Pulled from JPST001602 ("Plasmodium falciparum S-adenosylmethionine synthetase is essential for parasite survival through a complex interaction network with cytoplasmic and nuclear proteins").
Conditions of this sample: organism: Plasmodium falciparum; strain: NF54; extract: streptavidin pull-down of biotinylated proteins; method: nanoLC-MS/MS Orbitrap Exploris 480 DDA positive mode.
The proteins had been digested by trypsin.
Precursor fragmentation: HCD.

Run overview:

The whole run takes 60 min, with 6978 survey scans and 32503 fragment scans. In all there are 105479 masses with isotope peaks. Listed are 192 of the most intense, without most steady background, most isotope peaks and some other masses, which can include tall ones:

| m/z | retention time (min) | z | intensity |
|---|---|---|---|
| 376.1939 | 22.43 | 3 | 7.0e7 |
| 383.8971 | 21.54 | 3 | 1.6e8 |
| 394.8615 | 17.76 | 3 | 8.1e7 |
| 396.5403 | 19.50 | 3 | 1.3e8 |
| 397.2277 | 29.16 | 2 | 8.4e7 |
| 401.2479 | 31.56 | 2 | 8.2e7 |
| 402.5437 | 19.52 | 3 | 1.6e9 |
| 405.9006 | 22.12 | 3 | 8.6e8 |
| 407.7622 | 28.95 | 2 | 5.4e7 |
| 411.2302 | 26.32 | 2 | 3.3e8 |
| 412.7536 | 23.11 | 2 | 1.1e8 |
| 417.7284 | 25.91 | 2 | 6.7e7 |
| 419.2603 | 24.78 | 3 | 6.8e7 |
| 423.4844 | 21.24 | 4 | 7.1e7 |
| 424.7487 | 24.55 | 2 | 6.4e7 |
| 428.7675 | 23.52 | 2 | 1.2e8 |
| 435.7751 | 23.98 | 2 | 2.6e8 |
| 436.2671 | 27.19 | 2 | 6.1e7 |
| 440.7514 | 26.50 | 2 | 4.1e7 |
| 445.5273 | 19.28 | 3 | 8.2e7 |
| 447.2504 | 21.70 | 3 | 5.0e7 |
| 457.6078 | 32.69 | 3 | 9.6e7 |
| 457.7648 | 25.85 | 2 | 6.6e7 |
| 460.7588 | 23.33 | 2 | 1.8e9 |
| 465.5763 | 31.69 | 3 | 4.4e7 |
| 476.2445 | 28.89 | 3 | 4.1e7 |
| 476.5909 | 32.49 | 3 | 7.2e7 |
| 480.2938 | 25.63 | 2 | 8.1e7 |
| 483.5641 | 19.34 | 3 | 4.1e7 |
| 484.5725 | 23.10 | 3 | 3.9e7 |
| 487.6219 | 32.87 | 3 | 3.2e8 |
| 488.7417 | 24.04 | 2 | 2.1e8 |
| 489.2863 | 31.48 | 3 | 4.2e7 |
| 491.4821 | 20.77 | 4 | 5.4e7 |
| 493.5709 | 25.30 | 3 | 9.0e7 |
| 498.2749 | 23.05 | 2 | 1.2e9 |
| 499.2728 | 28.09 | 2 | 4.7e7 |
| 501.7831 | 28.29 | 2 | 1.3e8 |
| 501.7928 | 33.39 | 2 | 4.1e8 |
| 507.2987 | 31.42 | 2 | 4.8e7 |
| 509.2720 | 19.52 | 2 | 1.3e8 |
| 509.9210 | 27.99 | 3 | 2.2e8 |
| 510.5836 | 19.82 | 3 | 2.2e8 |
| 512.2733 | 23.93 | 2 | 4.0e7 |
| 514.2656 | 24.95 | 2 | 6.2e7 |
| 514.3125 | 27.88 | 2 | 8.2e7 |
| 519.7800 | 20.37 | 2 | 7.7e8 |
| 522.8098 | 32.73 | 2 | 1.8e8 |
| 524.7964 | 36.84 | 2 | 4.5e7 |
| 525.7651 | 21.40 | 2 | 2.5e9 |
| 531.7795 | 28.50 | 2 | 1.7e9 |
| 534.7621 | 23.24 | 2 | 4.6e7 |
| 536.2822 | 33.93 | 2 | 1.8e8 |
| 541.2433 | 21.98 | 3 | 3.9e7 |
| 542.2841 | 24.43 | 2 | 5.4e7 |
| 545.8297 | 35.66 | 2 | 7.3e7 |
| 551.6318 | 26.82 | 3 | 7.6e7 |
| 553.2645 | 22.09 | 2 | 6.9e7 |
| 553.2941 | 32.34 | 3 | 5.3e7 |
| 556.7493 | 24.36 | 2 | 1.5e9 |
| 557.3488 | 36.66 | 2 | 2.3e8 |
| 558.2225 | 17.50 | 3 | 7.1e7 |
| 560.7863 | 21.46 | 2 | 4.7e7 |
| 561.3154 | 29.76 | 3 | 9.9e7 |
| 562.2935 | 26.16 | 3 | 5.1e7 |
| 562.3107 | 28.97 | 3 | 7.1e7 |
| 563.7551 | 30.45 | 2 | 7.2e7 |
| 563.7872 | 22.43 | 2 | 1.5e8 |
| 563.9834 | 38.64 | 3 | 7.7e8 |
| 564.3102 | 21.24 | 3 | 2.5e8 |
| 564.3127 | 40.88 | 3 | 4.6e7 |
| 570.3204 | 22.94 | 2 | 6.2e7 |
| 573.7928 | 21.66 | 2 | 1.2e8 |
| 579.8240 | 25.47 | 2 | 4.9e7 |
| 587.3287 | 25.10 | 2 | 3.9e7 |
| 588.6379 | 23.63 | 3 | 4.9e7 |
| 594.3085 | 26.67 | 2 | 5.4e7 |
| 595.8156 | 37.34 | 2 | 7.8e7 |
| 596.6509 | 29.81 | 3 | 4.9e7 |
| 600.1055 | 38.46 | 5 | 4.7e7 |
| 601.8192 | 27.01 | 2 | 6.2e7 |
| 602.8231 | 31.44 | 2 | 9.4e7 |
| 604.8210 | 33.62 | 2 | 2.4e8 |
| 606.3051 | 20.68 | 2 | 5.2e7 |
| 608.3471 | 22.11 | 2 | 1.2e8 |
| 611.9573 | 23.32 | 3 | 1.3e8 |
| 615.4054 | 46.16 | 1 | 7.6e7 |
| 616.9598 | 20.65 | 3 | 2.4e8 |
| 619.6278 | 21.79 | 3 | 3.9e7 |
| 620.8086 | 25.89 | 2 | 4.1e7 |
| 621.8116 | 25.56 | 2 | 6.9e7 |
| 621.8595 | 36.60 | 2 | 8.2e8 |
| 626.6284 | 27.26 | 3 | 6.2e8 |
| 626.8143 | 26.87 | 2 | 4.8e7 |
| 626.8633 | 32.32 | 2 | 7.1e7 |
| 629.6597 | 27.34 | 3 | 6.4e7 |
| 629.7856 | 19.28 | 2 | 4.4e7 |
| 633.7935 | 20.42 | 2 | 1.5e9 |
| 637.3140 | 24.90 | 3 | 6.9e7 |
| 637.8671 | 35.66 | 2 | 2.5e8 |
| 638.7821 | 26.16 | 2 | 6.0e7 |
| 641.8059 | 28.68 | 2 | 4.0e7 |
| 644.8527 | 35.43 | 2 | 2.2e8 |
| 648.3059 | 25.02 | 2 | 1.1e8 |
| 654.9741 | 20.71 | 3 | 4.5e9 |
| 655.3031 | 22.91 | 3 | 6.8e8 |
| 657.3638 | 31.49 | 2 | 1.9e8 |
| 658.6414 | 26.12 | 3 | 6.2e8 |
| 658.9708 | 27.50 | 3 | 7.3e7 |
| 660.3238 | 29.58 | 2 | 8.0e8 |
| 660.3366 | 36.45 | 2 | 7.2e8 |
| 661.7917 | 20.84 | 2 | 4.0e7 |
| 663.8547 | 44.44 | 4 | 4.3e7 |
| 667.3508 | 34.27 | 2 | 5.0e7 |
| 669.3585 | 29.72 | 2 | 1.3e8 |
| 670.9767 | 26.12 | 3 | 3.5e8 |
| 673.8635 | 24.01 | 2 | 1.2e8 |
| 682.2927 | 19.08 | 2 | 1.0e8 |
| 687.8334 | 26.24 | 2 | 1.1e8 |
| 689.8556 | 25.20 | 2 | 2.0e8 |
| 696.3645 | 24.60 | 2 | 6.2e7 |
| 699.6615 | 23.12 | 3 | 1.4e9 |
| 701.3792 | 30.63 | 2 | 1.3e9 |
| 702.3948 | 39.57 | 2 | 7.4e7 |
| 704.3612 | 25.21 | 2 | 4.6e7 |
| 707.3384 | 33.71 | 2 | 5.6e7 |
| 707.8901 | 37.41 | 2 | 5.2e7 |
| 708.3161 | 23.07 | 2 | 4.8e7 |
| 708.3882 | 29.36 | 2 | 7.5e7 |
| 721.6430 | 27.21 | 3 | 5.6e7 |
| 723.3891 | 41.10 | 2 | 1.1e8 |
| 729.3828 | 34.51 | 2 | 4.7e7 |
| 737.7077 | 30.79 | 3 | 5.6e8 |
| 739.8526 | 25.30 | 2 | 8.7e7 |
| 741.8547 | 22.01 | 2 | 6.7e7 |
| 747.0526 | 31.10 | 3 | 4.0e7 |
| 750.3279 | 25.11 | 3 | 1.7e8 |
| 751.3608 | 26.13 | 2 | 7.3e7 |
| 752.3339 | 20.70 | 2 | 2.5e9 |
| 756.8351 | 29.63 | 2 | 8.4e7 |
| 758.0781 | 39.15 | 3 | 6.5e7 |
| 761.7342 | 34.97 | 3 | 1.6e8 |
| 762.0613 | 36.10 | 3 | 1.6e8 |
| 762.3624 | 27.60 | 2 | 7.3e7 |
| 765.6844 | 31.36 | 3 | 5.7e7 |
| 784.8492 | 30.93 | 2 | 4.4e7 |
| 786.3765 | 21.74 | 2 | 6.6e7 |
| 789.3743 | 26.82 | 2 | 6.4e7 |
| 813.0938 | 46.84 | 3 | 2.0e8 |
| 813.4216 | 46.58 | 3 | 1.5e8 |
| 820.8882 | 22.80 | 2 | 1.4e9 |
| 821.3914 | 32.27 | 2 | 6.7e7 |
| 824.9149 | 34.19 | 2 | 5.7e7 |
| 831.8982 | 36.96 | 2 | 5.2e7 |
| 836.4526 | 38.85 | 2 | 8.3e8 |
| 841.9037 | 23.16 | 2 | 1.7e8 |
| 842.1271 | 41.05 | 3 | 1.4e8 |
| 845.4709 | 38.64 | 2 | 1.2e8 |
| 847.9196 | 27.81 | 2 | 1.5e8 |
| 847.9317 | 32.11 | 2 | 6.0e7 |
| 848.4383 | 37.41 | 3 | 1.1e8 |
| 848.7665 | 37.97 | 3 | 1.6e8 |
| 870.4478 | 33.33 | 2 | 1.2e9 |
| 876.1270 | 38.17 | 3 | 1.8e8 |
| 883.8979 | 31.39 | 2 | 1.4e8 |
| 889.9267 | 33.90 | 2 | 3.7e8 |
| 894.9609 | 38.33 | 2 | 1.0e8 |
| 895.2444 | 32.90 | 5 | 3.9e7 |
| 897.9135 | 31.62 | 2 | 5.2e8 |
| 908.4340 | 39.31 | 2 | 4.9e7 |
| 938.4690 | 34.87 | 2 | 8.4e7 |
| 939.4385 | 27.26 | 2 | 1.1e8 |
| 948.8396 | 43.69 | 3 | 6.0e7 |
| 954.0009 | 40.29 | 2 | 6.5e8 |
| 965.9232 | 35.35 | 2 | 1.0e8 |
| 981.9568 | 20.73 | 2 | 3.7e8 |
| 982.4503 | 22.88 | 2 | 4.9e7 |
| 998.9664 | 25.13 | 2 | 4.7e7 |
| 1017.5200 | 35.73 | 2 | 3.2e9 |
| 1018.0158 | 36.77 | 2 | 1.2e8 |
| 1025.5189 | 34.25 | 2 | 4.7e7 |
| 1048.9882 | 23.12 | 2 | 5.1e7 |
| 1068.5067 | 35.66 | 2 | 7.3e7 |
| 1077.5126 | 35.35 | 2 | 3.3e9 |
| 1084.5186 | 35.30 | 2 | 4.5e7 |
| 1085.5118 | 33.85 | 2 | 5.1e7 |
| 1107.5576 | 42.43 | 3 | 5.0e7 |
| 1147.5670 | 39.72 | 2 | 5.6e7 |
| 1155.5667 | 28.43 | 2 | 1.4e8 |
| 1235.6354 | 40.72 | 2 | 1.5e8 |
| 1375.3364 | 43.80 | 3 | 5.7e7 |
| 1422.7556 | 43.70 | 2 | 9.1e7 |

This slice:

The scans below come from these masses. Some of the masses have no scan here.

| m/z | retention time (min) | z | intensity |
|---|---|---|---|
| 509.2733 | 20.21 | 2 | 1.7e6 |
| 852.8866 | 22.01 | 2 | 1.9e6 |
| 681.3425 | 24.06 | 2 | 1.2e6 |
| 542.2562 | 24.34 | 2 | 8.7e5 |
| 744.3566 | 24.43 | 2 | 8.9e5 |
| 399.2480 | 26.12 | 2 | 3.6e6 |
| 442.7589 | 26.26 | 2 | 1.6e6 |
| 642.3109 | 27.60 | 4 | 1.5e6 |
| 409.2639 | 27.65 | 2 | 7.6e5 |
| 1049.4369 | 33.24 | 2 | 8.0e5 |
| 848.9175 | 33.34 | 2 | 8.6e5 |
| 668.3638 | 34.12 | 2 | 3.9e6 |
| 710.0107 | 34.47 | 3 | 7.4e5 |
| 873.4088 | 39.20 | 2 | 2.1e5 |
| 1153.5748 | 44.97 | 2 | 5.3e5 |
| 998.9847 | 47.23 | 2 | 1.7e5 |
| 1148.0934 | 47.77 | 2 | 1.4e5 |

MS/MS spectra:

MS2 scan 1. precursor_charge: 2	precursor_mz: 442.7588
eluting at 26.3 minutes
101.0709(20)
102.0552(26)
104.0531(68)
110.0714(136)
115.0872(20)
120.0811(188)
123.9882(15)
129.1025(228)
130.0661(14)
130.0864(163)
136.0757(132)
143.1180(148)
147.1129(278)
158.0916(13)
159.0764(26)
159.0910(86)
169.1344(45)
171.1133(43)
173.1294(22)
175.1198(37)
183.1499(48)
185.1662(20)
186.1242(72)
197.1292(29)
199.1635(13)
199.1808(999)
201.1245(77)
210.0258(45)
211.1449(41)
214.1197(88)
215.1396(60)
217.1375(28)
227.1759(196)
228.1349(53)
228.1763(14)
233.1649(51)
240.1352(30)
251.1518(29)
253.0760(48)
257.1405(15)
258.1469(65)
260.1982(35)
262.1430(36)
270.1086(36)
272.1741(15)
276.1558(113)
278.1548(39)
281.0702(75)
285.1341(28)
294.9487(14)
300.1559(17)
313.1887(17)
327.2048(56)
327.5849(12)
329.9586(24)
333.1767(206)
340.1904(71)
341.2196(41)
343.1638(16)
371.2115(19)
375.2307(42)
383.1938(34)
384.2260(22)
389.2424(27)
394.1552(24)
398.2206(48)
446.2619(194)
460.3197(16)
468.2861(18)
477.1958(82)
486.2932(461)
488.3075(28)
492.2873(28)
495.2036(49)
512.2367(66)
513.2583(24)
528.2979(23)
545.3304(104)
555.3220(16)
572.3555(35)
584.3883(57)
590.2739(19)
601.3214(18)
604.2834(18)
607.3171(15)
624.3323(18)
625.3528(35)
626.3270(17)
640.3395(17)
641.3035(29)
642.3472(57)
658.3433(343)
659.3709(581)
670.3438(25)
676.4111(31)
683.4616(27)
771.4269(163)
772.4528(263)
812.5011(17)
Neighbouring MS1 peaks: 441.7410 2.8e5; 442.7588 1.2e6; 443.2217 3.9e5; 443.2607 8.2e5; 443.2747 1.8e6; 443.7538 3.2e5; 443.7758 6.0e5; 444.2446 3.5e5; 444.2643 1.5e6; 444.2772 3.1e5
Peak identities: 199.1808 a2 | 486.2932 y4 | 658.3433 y6 | 147.1129 y1 | 129.1025 y1-18 | 227.1759 b2 | 130.0864 y1-17 | 771.4269 y7 | 276.1558 y2 | 340.1904 int PLE | 258.1469 y2-18 | 270.1086 int GDP | 383.1938 int LGDP | 389.2424 y3 | 102.0552 immonium E | 468.2861 y4-18 | 601.3214 y5
Hits:
1. LLGDPLEK [0.99]
Likely interfering peptide: GIVGDAEVALKPR, 3+, precursor 442.26. Ions: 171.1133 b2 | 175.1198 y1 | 272.1741 y2 | 327.2048 b4 | 584.3883 y5 | 683.4616 y6 | 812.5011 y7

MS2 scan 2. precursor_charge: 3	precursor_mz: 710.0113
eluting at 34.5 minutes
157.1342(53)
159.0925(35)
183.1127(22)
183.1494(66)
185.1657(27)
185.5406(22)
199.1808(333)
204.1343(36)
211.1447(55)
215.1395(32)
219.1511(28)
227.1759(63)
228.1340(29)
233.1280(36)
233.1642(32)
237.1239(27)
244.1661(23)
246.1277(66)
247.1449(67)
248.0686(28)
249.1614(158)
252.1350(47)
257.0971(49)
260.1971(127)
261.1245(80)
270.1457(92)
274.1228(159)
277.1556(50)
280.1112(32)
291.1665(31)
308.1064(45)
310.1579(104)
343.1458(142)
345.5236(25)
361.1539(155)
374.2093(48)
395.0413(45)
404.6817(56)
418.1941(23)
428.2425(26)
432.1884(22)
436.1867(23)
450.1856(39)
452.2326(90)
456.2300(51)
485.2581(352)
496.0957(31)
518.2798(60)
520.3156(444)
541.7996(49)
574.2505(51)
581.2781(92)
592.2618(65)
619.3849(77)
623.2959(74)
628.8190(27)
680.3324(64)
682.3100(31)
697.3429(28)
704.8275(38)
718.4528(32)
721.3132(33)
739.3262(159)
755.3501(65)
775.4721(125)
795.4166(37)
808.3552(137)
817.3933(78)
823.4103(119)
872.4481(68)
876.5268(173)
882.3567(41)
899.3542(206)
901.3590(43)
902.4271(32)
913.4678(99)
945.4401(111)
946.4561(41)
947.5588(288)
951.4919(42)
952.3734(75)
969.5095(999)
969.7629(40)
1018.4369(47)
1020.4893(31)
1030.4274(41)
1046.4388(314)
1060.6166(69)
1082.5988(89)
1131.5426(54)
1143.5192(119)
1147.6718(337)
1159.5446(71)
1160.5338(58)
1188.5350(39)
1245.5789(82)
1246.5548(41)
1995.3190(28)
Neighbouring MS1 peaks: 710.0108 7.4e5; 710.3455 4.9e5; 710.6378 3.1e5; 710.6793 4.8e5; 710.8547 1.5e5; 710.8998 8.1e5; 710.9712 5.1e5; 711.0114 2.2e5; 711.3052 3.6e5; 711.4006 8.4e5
Peak identities: 969.5095 y6 | 485.2581 y6^2 | 1046.4388 b9 | 899.3542 b8 | 739.3262 b7 | 260.1971 y2 | 581.2781 int PK[Biotin]E | 1082.5988 y7 | 872.4481 y5 | 592.2618 b6 | 518.2798 y4 | 574.2505 b6-18 | 541.7996 y7^2 | 1018.4369 a9 | 951.4919 y6-18 | 450.1856 b8^2 | 721.3132 b7-18 | 418.1941 b4
Hits:
1. KSSDSSFC[Carbamidomethyl]FLPK[Biotin]EELK [0.90]

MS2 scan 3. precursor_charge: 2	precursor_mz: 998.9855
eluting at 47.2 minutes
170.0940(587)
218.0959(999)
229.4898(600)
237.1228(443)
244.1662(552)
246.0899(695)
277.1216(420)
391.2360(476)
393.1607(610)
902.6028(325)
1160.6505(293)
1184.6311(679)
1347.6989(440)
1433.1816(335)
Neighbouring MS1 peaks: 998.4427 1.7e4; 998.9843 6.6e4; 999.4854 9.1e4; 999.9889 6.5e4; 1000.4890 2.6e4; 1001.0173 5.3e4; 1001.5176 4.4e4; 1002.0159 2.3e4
Peak identities: 218.0959 a2 | 246.0899 b2 | 1184.6311 y10 | 393.1607 b3 | 244.1662 y2 | 391.2360 y3 | 1347.6989 y11
Hits:
1. NMFEQYGYVVEVFFPK [0.90]

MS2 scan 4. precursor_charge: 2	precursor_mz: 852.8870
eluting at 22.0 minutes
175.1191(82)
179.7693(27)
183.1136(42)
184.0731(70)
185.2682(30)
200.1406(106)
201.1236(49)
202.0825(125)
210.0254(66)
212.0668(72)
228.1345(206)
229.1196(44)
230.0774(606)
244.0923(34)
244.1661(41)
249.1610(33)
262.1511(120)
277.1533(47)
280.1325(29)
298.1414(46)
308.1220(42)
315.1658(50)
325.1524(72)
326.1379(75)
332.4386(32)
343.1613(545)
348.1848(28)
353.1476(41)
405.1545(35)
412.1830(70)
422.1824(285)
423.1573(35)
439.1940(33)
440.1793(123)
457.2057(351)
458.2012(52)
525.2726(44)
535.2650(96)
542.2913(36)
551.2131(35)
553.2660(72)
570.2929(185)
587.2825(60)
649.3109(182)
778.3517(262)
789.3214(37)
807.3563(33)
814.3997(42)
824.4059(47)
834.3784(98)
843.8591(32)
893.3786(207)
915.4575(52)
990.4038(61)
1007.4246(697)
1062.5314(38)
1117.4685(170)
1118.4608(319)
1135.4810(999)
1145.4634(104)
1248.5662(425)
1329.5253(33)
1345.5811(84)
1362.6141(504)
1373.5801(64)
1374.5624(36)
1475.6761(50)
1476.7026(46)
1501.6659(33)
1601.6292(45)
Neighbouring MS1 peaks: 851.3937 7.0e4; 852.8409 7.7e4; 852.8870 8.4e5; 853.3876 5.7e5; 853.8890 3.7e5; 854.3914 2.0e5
Peak identities: 1135.4810 y9 | 1007.4246 y8 | 230.0774 b2 | 343.1613 b3 | 1362.6141 y11 | 1248.5662 y10 | 457.2057 b4 | 1118.4608 y9-17 | 422.1824 y3 | 778.3517 y6 | 893.3786 y7 | 228.1345 int LN | 570.2929 b5 | 649.3109 y5 | 1117.4685 y9-18 | 202.0825 a2 | 440.1793 b4-17 | 262.1511 y2 | 200.1406 int LN-28 | 535.2650 y4 | 1345.5811 y11-17 | 175.1191 y1 | 326.1379 b3-17 | 325.1524 b3-18 | 212.0668 b2-18 | 553.2660 b5-17 | 990.4038 y8-17 | 315.1658 a3 | 201.1236 int DL-28 | 229.1196 int DL | 542.2913 a5 | 405.1545 y3-17 | 244.0923 int EN | 439.1940 b4-18
Hits:
1. NDLNIQNDENIC[Carbamidomethyl]SR [0.99]

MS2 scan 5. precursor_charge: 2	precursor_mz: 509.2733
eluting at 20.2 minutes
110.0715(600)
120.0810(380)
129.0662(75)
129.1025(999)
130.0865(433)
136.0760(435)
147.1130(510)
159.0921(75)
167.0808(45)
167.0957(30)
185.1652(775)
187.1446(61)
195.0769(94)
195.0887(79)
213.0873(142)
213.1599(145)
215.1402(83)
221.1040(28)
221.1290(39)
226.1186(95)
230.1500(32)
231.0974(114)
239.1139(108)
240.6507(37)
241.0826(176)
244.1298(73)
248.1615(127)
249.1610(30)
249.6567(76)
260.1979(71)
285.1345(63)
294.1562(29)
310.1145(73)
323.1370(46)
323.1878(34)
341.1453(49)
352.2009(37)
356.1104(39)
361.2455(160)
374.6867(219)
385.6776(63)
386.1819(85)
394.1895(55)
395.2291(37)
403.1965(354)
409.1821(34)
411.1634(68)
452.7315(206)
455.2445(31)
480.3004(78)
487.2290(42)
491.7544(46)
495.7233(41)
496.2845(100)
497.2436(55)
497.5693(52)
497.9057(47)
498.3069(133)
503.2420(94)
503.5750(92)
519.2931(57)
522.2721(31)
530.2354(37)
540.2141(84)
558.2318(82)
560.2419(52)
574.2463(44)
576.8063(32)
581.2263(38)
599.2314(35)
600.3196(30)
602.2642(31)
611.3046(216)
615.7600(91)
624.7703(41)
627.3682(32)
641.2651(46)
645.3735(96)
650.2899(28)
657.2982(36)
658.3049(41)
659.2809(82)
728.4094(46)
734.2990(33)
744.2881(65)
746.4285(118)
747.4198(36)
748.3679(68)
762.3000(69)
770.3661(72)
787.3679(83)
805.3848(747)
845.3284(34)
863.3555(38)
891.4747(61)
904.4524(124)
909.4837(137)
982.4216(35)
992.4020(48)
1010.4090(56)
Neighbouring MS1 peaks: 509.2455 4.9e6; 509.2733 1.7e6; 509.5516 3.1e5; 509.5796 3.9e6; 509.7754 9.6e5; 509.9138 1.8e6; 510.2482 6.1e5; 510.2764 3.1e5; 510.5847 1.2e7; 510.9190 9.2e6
Peak identities: 129.1025 y1-18 | 185.1652 a2 | 805.3848 y7 | 110.0715 immonium H | 147.1130 y1 | 130.0865 y1-17 | 120.0810 immonium F | 403.1965 y7^2 | 374.6867 y6^2 | 611.3046 y5 | 452.7315 y8^2 | 213.1599 b2 | 248.1615 y2 | 904.4524 y8 | 787.3679 y7-18 | 195.0887 int GH | 310.1145 int GHD | 748.3679 y6 | 411.1634 int GHDT | 394.1895 y7-18^2 | 395.2291 y3 | 409.1821 int VGHD | 230.1500 y2-18 | 522.2721 b5 | 294.1562 int VGH
Hits:
1. LVGHDTFTK [0.99]

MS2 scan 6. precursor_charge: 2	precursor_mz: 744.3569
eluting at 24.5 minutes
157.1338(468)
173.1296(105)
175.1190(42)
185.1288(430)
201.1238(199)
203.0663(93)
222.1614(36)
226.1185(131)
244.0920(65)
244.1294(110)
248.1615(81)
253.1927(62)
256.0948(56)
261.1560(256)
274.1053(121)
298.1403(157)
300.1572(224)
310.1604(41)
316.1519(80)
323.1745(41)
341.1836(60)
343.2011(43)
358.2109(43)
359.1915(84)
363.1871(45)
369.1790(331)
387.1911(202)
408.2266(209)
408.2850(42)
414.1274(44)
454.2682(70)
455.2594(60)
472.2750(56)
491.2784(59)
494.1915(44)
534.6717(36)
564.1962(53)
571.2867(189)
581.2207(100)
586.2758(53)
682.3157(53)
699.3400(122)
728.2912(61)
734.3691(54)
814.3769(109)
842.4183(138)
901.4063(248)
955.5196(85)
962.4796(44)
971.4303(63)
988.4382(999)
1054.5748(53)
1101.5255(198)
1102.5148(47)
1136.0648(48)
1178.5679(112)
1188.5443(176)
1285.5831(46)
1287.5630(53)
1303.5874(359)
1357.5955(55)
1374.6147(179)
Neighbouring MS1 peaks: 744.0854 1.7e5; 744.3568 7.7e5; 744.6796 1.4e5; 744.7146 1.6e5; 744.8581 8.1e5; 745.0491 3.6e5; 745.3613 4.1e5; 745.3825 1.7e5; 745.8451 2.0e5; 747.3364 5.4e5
Peak identities: 988.4382 y8 | 157.1338 a2 | 185.1288 b2 | 1303.5874 y11 | 369.1790 b4-18 | 261.1560 y2 | 901.4063 y7 | 300.1572 b3 | 408.2266 y3 | 387.1911 b4 | 201.1238 int SI | 1101.5255 y9 | 571.2867 y4 | 1374.6147 y12 | 1188.5443 y10 | 298.1403 int DSI-18 | 699.3400 y5 | 274.1053 int ADS | 244.1294 y2-17 | 814.3769 y6 | 173.1296 int SI-28 | 203.0663 int DS | 359.1915 a4 | 316.1519 int DSI | 244.0920 int DQ | 256.0948 int ADS-18 | 1357.5955 y12-17 | 682.3157 y5-17 | 586.2758 y10-17^2 | 1285.5831 y11-18 | 494.1915 int SDQY
Hits:
1. IADSISSDQYFNK [0.99]

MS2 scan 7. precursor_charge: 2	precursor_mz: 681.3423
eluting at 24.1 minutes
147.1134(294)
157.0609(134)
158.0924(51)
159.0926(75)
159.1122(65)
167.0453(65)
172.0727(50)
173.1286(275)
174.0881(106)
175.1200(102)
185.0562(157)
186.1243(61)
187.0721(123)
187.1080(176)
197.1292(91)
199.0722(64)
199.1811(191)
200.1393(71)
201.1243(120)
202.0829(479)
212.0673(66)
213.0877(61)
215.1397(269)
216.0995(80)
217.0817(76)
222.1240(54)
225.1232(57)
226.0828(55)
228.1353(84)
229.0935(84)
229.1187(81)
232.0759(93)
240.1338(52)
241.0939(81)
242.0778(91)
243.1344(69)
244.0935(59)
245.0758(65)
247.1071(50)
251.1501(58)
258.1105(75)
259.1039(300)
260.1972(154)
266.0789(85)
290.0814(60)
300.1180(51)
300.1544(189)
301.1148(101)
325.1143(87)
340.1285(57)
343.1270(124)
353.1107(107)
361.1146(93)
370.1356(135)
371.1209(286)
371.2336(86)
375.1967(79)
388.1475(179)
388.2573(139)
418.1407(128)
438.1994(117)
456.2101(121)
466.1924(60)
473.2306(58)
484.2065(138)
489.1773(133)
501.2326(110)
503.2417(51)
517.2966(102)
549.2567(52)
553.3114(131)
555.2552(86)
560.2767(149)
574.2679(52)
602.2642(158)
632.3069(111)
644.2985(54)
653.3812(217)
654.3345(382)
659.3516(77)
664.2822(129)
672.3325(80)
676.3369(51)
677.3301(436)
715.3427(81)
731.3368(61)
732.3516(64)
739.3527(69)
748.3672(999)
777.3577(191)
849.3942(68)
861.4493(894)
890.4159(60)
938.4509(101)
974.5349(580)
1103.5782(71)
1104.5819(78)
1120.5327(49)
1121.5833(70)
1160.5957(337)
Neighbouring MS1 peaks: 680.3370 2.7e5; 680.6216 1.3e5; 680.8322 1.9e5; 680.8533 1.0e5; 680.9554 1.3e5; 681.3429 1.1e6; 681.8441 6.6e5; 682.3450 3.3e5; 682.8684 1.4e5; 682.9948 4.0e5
Peak identities: 748.3672 y6 | 861.4493 y7 | 974.5349 y8 | 202.0829 b2 | 677.3301 y5 | 1160.5957 y10 | 259.1039 b3 | 147.1134 y1 | 371.1209 b4-17 | 215.1397 int EL-28 | 300.1544 int GEL | 388.1475 b4 | 185.0562 b2-17 | 260.1972 y2 | 388.2573 y3 | 484.2065 b5-17 | 370.1356 b4-18 | 489.1773 int AC[Carbamidomethyl]EQ | 418.1407 int C[Carbamidomethyl]EQ | 187.0721 int GE | 501.2326 b5 | 174.0881 a2 | 517.2966 y4 | 301.1148 int NGE | 232.0759 int AC[Carbamidomethyl] | 242.0778 b3-17 | 371.2336 y3-17 | 241.0939 b3-18 | 672.3325 precursor-18^2 | 1104.5819 y9 M+1 | 258.1105 int EQ | 1103.5782 y9 | 243.1344 int EL | 731.3368 y6-17 | 290.0814 int C[Carbamidomethyl]E | 225.1232 int EL-18 | 172.0727 int NG
Hits:
1. SNGELLAC[Carbamidomethyl]EQIK [0.99]

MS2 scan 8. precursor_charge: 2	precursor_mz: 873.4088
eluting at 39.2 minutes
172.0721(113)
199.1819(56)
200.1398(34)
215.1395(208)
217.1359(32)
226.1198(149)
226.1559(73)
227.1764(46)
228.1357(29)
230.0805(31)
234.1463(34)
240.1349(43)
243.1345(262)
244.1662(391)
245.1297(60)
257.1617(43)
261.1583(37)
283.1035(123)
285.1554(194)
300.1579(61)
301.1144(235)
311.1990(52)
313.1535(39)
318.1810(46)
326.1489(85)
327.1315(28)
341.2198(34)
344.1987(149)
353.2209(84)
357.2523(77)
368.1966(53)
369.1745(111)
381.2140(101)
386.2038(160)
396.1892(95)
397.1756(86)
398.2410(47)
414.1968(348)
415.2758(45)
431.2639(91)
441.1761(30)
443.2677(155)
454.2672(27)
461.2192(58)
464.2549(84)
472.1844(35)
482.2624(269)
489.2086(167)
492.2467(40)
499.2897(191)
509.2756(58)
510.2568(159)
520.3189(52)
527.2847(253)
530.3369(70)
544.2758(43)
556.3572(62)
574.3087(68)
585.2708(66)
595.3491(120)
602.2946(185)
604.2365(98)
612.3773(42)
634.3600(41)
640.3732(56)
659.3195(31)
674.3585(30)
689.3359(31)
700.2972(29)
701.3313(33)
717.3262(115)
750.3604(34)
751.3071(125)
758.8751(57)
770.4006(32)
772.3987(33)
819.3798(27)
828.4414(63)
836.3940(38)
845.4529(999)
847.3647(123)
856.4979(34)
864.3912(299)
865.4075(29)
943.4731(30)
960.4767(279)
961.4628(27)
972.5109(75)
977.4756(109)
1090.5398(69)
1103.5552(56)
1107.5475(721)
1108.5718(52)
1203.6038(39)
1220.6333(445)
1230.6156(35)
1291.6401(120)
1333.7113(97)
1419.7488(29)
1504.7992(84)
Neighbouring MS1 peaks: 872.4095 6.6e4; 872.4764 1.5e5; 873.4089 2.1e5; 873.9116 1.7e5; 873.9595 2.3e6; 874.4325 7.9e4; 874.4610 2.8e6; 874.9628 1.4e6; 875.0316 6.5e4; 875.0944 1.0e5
Peak identities: 864.3912 precursor-18^2 | 1291.6401 y11 | 381.2140 y3 | 972.5109 y8 | 758.8751 y13^2 | 1103.5552 y9 | 544.2758 y4 | 750.3604 y13-17^2 | 234.1463 y2 | 772.3987 y6 | 701.3313 y12-18^2 | 659.3195 y5 | 230.0805 b2 | 327.1315 b3
Hits:
1. NDPQSTMSLLDYFSK [0.90]

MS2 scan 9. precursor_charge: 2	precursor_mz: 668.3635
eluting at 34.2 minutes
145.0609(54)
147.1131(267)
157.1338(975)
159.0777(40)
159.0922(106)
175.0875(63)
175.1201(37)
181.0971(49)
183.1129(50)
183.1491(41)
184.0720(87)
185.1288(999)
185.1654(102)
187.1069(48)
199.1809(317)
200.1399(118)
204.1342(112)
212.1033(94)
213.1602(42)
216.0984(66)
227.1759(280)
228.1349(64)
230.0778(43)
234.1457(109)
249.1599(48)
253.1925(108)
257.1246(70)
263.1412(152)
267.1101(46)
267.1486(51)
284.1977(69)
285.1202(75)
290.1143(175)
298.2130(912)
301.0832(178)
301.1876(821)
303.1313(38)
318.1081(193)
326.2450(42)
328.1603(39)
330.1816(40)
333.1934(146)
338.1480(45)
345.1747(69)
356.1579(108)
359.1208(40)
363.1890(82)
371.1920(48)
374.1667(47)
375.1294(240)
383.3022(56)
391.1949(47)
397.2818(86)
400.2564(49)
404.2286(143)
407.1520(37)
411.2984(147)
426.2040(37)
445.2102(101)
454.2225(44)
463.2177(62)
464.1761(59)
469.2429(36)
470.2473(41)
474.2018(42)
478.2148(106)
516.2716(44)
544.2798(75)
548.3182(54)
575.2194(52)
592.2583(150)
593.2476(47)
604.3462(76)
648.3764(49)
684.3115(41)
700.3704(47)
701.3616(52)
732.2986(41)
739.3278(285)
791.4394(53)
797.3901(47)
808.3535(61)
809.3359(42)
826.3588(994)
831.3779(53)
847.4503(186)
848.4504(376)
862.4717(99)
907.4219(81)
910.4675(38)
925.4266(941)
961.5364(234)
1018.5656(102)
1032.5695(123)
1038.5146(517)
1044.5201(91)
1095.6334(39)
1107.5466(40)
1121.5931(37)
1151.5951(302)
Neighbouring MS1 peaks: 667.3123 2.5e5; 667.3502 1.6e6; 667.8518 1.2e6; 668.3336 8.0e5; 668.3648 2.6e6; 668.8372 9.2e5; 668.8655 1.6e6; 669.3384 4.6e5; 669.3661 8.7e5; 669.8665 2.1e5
Peak identities: 185.1288 b2 | 826.3588 y7 | 157.1338 a2 | 925.4266 y8 | 298.2130 b3 | 1038.5146 y9 | 199.1809 int IL-28 | 1151.5951 y10 | 739.3278 y6 | 227.1759 int IL | 147.1131 y1 | 592.2583 y5 | 411.2984 b4 | 234.1457 y2 | 478.2148 y4 | 185.1654 int LV-28 | 363.1890 y3 | 907.4219 y8-18 | 345.1747 y3-18 | 463.2177 y8^2 | 808.3535 y7-18 | 464.1761 int SFND | 383.3022 a4 | 187.1069 int VS | 230.0778 int ND | 326.2450 int LLV | 809.3359 y7-17 | 213.1602 int LV | 359.1208 int NDE
Hits:
1. AILLVSFNDESK [0.99]

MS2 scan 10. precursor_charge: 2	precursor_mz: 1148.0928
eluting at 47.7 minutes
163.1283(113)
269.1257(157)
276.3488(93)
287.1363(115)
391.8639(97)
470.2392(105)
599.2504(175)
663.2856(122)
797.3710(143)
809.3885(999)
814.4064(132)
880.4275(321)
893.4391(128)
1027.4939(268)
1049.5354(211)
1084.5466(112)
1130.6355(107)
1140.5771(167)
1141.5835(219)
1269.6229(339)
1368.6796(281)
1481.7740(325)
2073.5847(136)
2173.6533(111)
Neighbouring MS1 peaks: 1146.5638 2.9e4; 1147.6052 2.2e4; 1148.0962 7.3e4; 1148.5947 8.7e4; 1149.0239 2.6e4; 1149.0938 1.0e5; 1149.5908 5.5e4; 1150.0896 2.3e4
Peak identities: 809.3885 y6 | 1269.6229 y10 | 1481.7740 y12 | 880.4275 y7 | 1368.6796 y11 | 1027.4939 y8 | 1141.5835 y9 M+1 | 599.2504 y4 | 1140.5771 y9 | 269.1257 b3-18 | 814.4064 b8 | 663.2856 int PLC[Carbamidomethyl]EY | 287.1363 b3
Hits:
1. ATNLSNNVLVEIFAPLC[Carbamidomethyl]EYK [0.90]

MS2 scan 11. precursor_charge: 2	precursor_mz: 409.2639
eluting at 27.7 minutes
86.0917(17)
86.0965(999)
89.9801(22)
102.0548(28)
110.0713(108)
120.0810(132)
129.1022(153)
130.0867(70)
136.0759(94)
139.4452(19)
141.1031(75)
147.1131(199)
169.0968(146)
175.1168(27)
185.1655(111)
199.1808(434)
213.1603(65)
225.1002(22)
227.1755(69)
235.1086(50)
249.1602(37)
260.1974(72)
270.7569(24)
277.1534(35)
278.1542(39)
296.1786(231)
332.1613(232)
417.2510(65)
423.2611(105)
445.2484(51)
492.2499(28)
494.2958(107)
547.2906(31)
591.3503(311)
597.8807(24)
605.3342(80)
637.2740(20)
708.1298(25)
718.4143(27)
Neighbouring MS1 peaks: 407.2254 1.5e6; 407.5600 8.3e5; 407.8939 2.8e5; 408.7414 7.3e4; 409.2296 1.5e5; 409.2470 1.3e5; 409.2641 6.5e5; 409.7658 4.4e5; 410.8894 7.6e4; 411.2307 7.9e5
Peak identities: 86.0965 immonium L/I | 199.1808 a2 | 591.3503 y5 | 332.1613 int PAY | 296.1786 y5^2 | 147.1131 y1 | 129.1022 y1-18 | 169.0968 int PA | 494.2958 y4 | 423.2611 y3 | 136.0759 immonium Y | 141.1031 int PA-28 | 260.1974 y2 | 130.0867 y1-17 | 227.1755 b2 | 445.2484 int LPAY | 235.1086 int AY | 249.1602 int YL-28 | 277.1534 int YL
Hits:
1. LLPAYLK [0.98]

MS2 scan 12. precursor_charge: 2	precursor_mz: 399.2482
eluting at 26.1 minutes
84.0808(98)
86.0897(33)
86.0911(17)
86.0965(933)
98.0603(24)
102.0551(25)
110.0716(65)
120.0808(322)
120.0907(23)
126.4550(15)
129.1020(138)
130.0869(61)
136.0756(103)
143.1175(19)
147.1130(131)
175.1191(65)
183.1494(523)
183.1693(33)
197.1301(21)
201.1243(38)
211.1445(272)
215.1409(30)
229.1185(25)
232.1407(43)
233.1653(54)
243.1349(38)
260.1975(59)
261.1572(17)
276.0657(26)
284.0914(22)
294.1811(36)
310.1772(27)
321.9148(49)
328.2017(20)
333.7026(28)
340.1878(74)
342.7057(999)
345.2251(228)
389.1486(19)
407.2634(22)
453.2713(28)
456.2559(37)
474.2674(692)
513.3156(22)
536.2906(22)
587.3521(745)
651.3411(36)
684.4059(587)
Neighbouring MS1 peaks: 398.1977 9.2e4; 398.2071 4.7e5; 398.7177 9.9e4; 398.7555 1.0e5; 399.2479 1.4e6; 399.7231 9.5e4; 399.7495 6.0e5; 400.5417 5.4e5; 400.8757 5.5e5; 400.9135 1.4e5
Peak identities: 342.7057 y6^2 | 86.0965 immonium L/I | 587.3521 y5 | 474.2674 y4 | 684.4059 y6 | 183.1494 a2 | 211.1445 b2 | 345.2251 y3 | 340.1878 int PLE | 175.1191 y1 | 232.1407 y2 | 243.1349 int LE | 456.2559 y4-18 | 294.1811 y5^2 | 215.1409 int LE-28 | 333.7026 y6-18^2 | 453.2713 b4 | 102.0551 immonium E | 328.2017 y3-17
Hits:
1. IPLEIGR [0.99]

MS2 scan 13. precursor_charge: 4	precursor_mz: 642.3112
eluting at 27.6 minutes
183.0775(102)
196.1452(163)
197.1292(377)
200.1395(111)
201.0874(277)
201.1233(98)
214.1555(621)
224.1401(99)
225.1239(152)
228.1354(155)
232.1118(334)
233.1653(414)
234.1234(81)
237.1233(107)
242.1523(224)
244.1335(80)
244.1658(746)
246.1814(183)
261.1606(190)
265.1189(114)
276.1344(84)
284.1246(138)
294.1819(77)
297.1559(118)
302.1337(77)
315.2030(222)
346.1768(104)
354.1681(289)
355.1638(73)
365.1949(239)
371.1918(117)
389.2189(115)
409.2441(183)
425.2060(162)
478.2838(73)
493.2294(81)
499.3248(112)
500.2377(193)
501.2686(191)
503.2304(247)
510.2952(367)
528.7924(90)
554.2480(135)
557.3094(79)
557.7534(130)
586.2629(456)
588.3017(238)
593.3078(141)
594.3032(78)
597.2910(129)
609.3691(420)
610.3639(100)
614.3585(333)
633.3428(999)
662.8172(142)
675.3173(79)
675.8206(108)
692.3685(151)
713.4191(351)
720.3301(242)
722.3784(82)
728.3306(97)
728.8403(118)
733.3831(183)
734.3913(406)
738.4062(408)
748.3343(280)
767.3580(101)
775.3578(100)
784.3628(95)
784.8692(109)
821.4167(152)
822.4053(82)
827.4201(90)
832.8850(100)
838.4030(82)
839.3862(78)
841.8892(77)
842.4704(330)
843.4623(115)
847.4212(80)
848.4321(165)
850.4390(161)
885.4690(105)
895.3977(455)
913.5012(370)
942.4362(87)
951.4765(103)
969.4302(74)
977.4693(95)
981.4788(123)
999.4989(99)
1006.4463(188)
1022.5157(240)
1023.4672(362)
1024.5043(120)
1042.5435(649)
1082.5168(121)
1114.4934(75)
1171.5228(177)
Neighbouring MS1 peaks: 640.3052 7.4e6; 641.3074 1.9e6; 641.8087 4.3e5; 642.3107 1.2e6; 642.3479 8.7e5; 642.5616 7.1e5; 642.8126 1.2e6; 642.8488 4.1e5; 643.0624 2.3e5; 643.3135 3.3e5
Peak identities: 609.3691 y5 | 738.4062 y6 | 510.2952 y4 | 720.3301 b12^2 | 365.1949 b3 | 246.1814 y2 | 409.2441 y3 | 228.1354 b2 | 821.4167 b7 | 692.3685 b6 | 662.8172 b11^2 | 593.3078 b5 | 597.2910 b10^2 | 297.1559 b5^2 | 200.1395 a2 | 784.8692 b13^2 M+1 | 885.4690 y7 | 775.3578 b13-18^2 | 999.4989 y8 | 784.3628 b13^2 | 478.2838 b4
Hits:
1. VQHLDVEKDEMDQNFEVTYVK [0.99]
Likely interfering peptide: QIEAEVDALAPK, 2+, precursor 642.35. Ions: 242.1523 b2 | 244.1658 y2 | 315.2030 y3 | 371.1918 b3 | 499.3248 y5 | 713.4191 y7 | 842.4704 y8 | 913.5012 y9 | 1042.5435 y10

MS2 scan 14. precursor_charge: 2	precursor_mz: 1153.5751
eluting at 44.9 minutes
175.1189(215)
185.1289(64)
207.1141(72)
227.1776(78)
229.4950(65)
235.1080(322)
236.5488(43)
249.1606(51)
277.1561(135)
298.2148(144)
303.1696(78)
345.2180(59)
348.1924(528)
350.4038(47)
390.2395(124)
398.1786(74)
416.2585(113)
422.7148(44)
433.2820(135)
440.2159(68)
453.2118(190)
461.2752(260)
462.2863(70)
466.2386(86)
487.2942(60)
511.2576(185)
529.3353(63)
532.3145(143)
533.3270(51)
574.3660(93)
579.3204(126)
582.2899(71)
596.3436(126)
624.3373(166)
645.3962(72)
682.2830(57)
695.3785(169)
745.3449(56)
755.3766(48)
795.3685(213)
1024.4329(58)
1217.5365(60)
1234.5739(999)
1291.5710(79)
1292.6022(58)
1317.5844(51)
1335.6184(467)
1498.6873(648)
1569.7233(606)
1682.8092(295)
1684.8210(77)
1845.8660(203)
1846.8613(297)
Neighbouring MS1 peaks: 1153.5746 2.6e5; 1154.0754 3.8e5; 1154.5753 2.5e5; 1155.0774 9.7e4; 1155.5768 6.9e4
Peak identities: 1234.5739 y10 | 1498.6873 y12 | 1569.7233 y13 | 348.1924 b3 | 1335.6184 y11 | 235.1080 b2 | 1846.8613 y15 M+1 | 1682.8092 y14 | 461.2752 b4 | 175.1189 y1 | 795.3685 y6 | 1845.8660 y15 | 453.2118 y3 | 511.2576 int YLAY | 624.3373 b5 | 298.2148 int ALL | 277.1561 int LY | 433.2820 a4 | 596.3436 a5 | 390.2395 int LLY | 227.1776 int LL | 207.1141 a2 | 440.2159 int PLND | 185.1289 int AL | 1217.5365 y10-17 | 1024.4329 y8 | 682.2830 y5 | 249.1606 int LY-28
Hits:
1. YALLYLAYTPLNDLNDYDR [0.99]

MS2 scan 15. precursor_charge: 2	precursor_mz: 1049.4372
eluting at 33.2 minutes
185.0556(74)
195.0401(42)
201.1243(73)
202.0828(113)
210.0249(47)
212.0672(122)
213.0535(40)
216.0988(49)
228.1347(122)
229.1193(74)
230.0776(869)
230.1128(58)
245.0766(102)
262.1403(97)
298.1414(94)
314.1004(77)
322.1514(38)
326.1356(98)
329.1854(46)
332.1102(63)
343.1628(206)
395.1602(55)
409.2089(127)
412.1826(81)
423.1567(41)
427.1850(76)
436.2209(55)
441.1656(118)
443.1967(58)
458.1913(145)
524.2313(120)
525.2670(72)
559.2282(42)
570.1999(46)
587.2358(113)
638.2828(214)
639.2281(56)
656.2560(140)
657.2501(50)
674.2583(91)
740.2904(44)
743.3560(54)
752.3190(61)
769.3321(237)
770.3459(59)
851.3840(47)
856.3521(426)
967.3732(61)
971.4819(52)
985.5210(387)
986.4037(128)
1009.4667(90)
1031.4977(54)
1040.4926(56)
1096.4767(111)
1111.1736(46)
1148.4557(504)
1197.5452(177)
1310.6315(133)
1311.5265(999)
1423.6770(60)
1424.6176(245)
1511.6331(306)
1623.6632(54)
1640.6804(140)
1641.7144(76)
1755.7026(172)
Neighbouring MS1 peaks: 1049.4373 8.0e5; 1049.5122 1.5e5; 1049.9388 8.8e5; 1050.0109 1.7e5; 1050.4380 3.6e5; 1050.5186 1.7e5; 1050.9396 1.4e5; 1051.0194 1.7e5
Peak identities: 1311.5265 y10 | 230.0776 b2 | 1148.4557 y9 | 856.3521 y7 | 1511.6331 y12 | 1424.6176 y11 | 769.3321 y6 | 638.2828 y5 | 343.1628 b3 | 1755.7026 y14 | 458.1913 b4 | 656.2560 y10^2 | 1640.6804 y13 | 409.2089 y3 | 228.1347 int NL | 212.0672 b2-18 | 524.2313 y4 | 441.1656 b4-17 | 202.0828 a2 | 587.2358 b5 | 245.0766 int DE | 326.1356 b3-17 | 262.1403 y2 | 674.2583 b6 | 314.1004 int DES-18 | 229.1193 int LD | 201.1243 int SI | 332.1102 int DES | 967.3732 y8-18 | 1623.6632 y13-17 | 570.1999 b5-17 | 213.0535 b2-17
Hits:
1. DNLDESIYYESMNDFDK [0.99]

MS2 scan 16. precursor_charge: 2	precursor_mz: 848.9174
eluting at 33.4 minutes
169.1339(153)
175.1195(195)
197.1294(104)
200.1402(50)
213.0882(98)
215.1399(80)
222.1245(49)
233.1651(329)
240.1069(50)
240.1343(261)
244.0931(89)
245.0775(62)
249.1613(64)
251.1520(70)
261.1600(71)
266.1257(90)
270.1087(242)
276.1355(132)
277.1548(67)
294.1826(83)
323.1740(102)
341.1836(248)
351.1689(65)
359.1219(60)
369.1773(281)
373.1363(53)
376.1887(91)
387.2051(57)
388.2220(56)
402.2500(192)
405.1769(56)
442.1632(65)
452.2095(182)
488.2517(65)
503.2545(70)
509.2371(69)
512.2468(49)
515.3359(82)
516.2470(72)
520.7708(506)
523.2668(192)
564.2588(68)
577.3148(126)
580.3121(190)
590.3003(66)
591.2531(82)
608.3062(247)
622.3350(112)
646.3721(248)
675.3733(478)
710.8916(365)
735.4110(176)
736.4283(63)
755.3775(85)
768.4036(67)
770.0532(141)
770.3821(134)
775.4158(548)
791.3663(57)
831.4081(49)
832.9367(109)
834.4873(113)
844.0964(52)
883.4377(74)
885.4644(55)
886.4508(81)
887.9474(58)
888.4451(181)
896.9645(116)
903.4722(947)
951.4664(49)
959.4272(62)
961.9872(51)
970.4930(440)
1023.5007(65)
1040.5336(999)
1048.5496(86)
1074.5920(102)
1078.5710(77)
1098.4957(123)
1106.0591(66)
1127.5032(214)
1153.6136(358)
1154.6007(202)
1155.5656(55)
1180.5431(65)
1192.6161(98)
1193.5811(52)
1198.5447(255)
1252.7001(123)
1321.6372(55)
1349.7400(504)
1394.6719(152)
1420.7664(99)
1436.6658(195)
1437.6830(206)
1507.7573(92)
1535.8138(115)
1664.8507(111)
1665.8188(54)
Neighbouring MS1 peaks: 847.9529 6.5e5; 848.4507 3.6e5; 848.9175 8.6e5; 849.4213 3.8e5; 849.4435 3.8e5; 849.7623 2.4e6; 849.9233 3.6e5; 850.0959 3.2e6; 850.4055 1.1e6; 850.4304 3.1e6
Peak identities: 233.1651 a2 | 175.1195 y1 | 1436.6658 y13 | 523.2668 y5 | 735.4110 y7 | 834.4873 y8 | 622.3350 y6 | 1192.6161 y11 | 376.1887 b3 | 1078.5710 y10 | 261.1600 b2 | 1321.6372 y12
Hits:
1. FIDENDEVLVSGFGR [0.90]

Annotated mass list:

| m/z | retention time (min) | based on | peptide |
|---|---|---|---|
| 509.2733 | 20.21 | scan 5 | LVGHDTFTK |
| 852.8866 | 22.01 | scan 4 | NDLNIQNDENIC[Carbamidomethyl]SR |
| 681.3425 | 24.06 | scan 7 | SNGELLAC[Carbamidomethyl]EQIK |
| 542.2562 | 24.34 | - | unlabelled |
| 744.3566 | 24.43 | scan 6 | IADSISSDQYFNK |
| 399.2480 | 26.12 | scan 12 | IPLEIGR |
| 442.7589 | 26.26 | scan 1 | LLGDPLEK |
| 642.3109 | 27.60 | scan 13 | VQHLDVEKDEMDQNFEVTYVK |
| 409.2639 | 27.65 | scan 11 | LLPAYLK |
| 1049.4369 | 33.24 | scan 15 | DNLDESIYYESMNDFDK |
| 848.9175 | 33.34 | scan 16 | FIDENDEVLVSGFGR |
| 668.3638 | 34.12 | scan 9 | AILLVSFNDESK |
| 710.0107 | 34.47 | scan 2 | KSSDSSFC[Carbamidomethyl]FLPK[Biotin]EELK |
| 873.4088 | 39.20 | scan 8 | NDPQSTMSLLDYFSK |
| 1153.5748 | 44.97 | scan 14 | YALLYLAYTPLNDLNDYDR |
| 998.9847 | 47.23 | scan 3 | NMFEQYGYVVEVFFPK |
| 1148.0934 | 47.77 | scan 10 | ATNLSNNVLVEIFAPLC[Carbamidomethyl]EYK |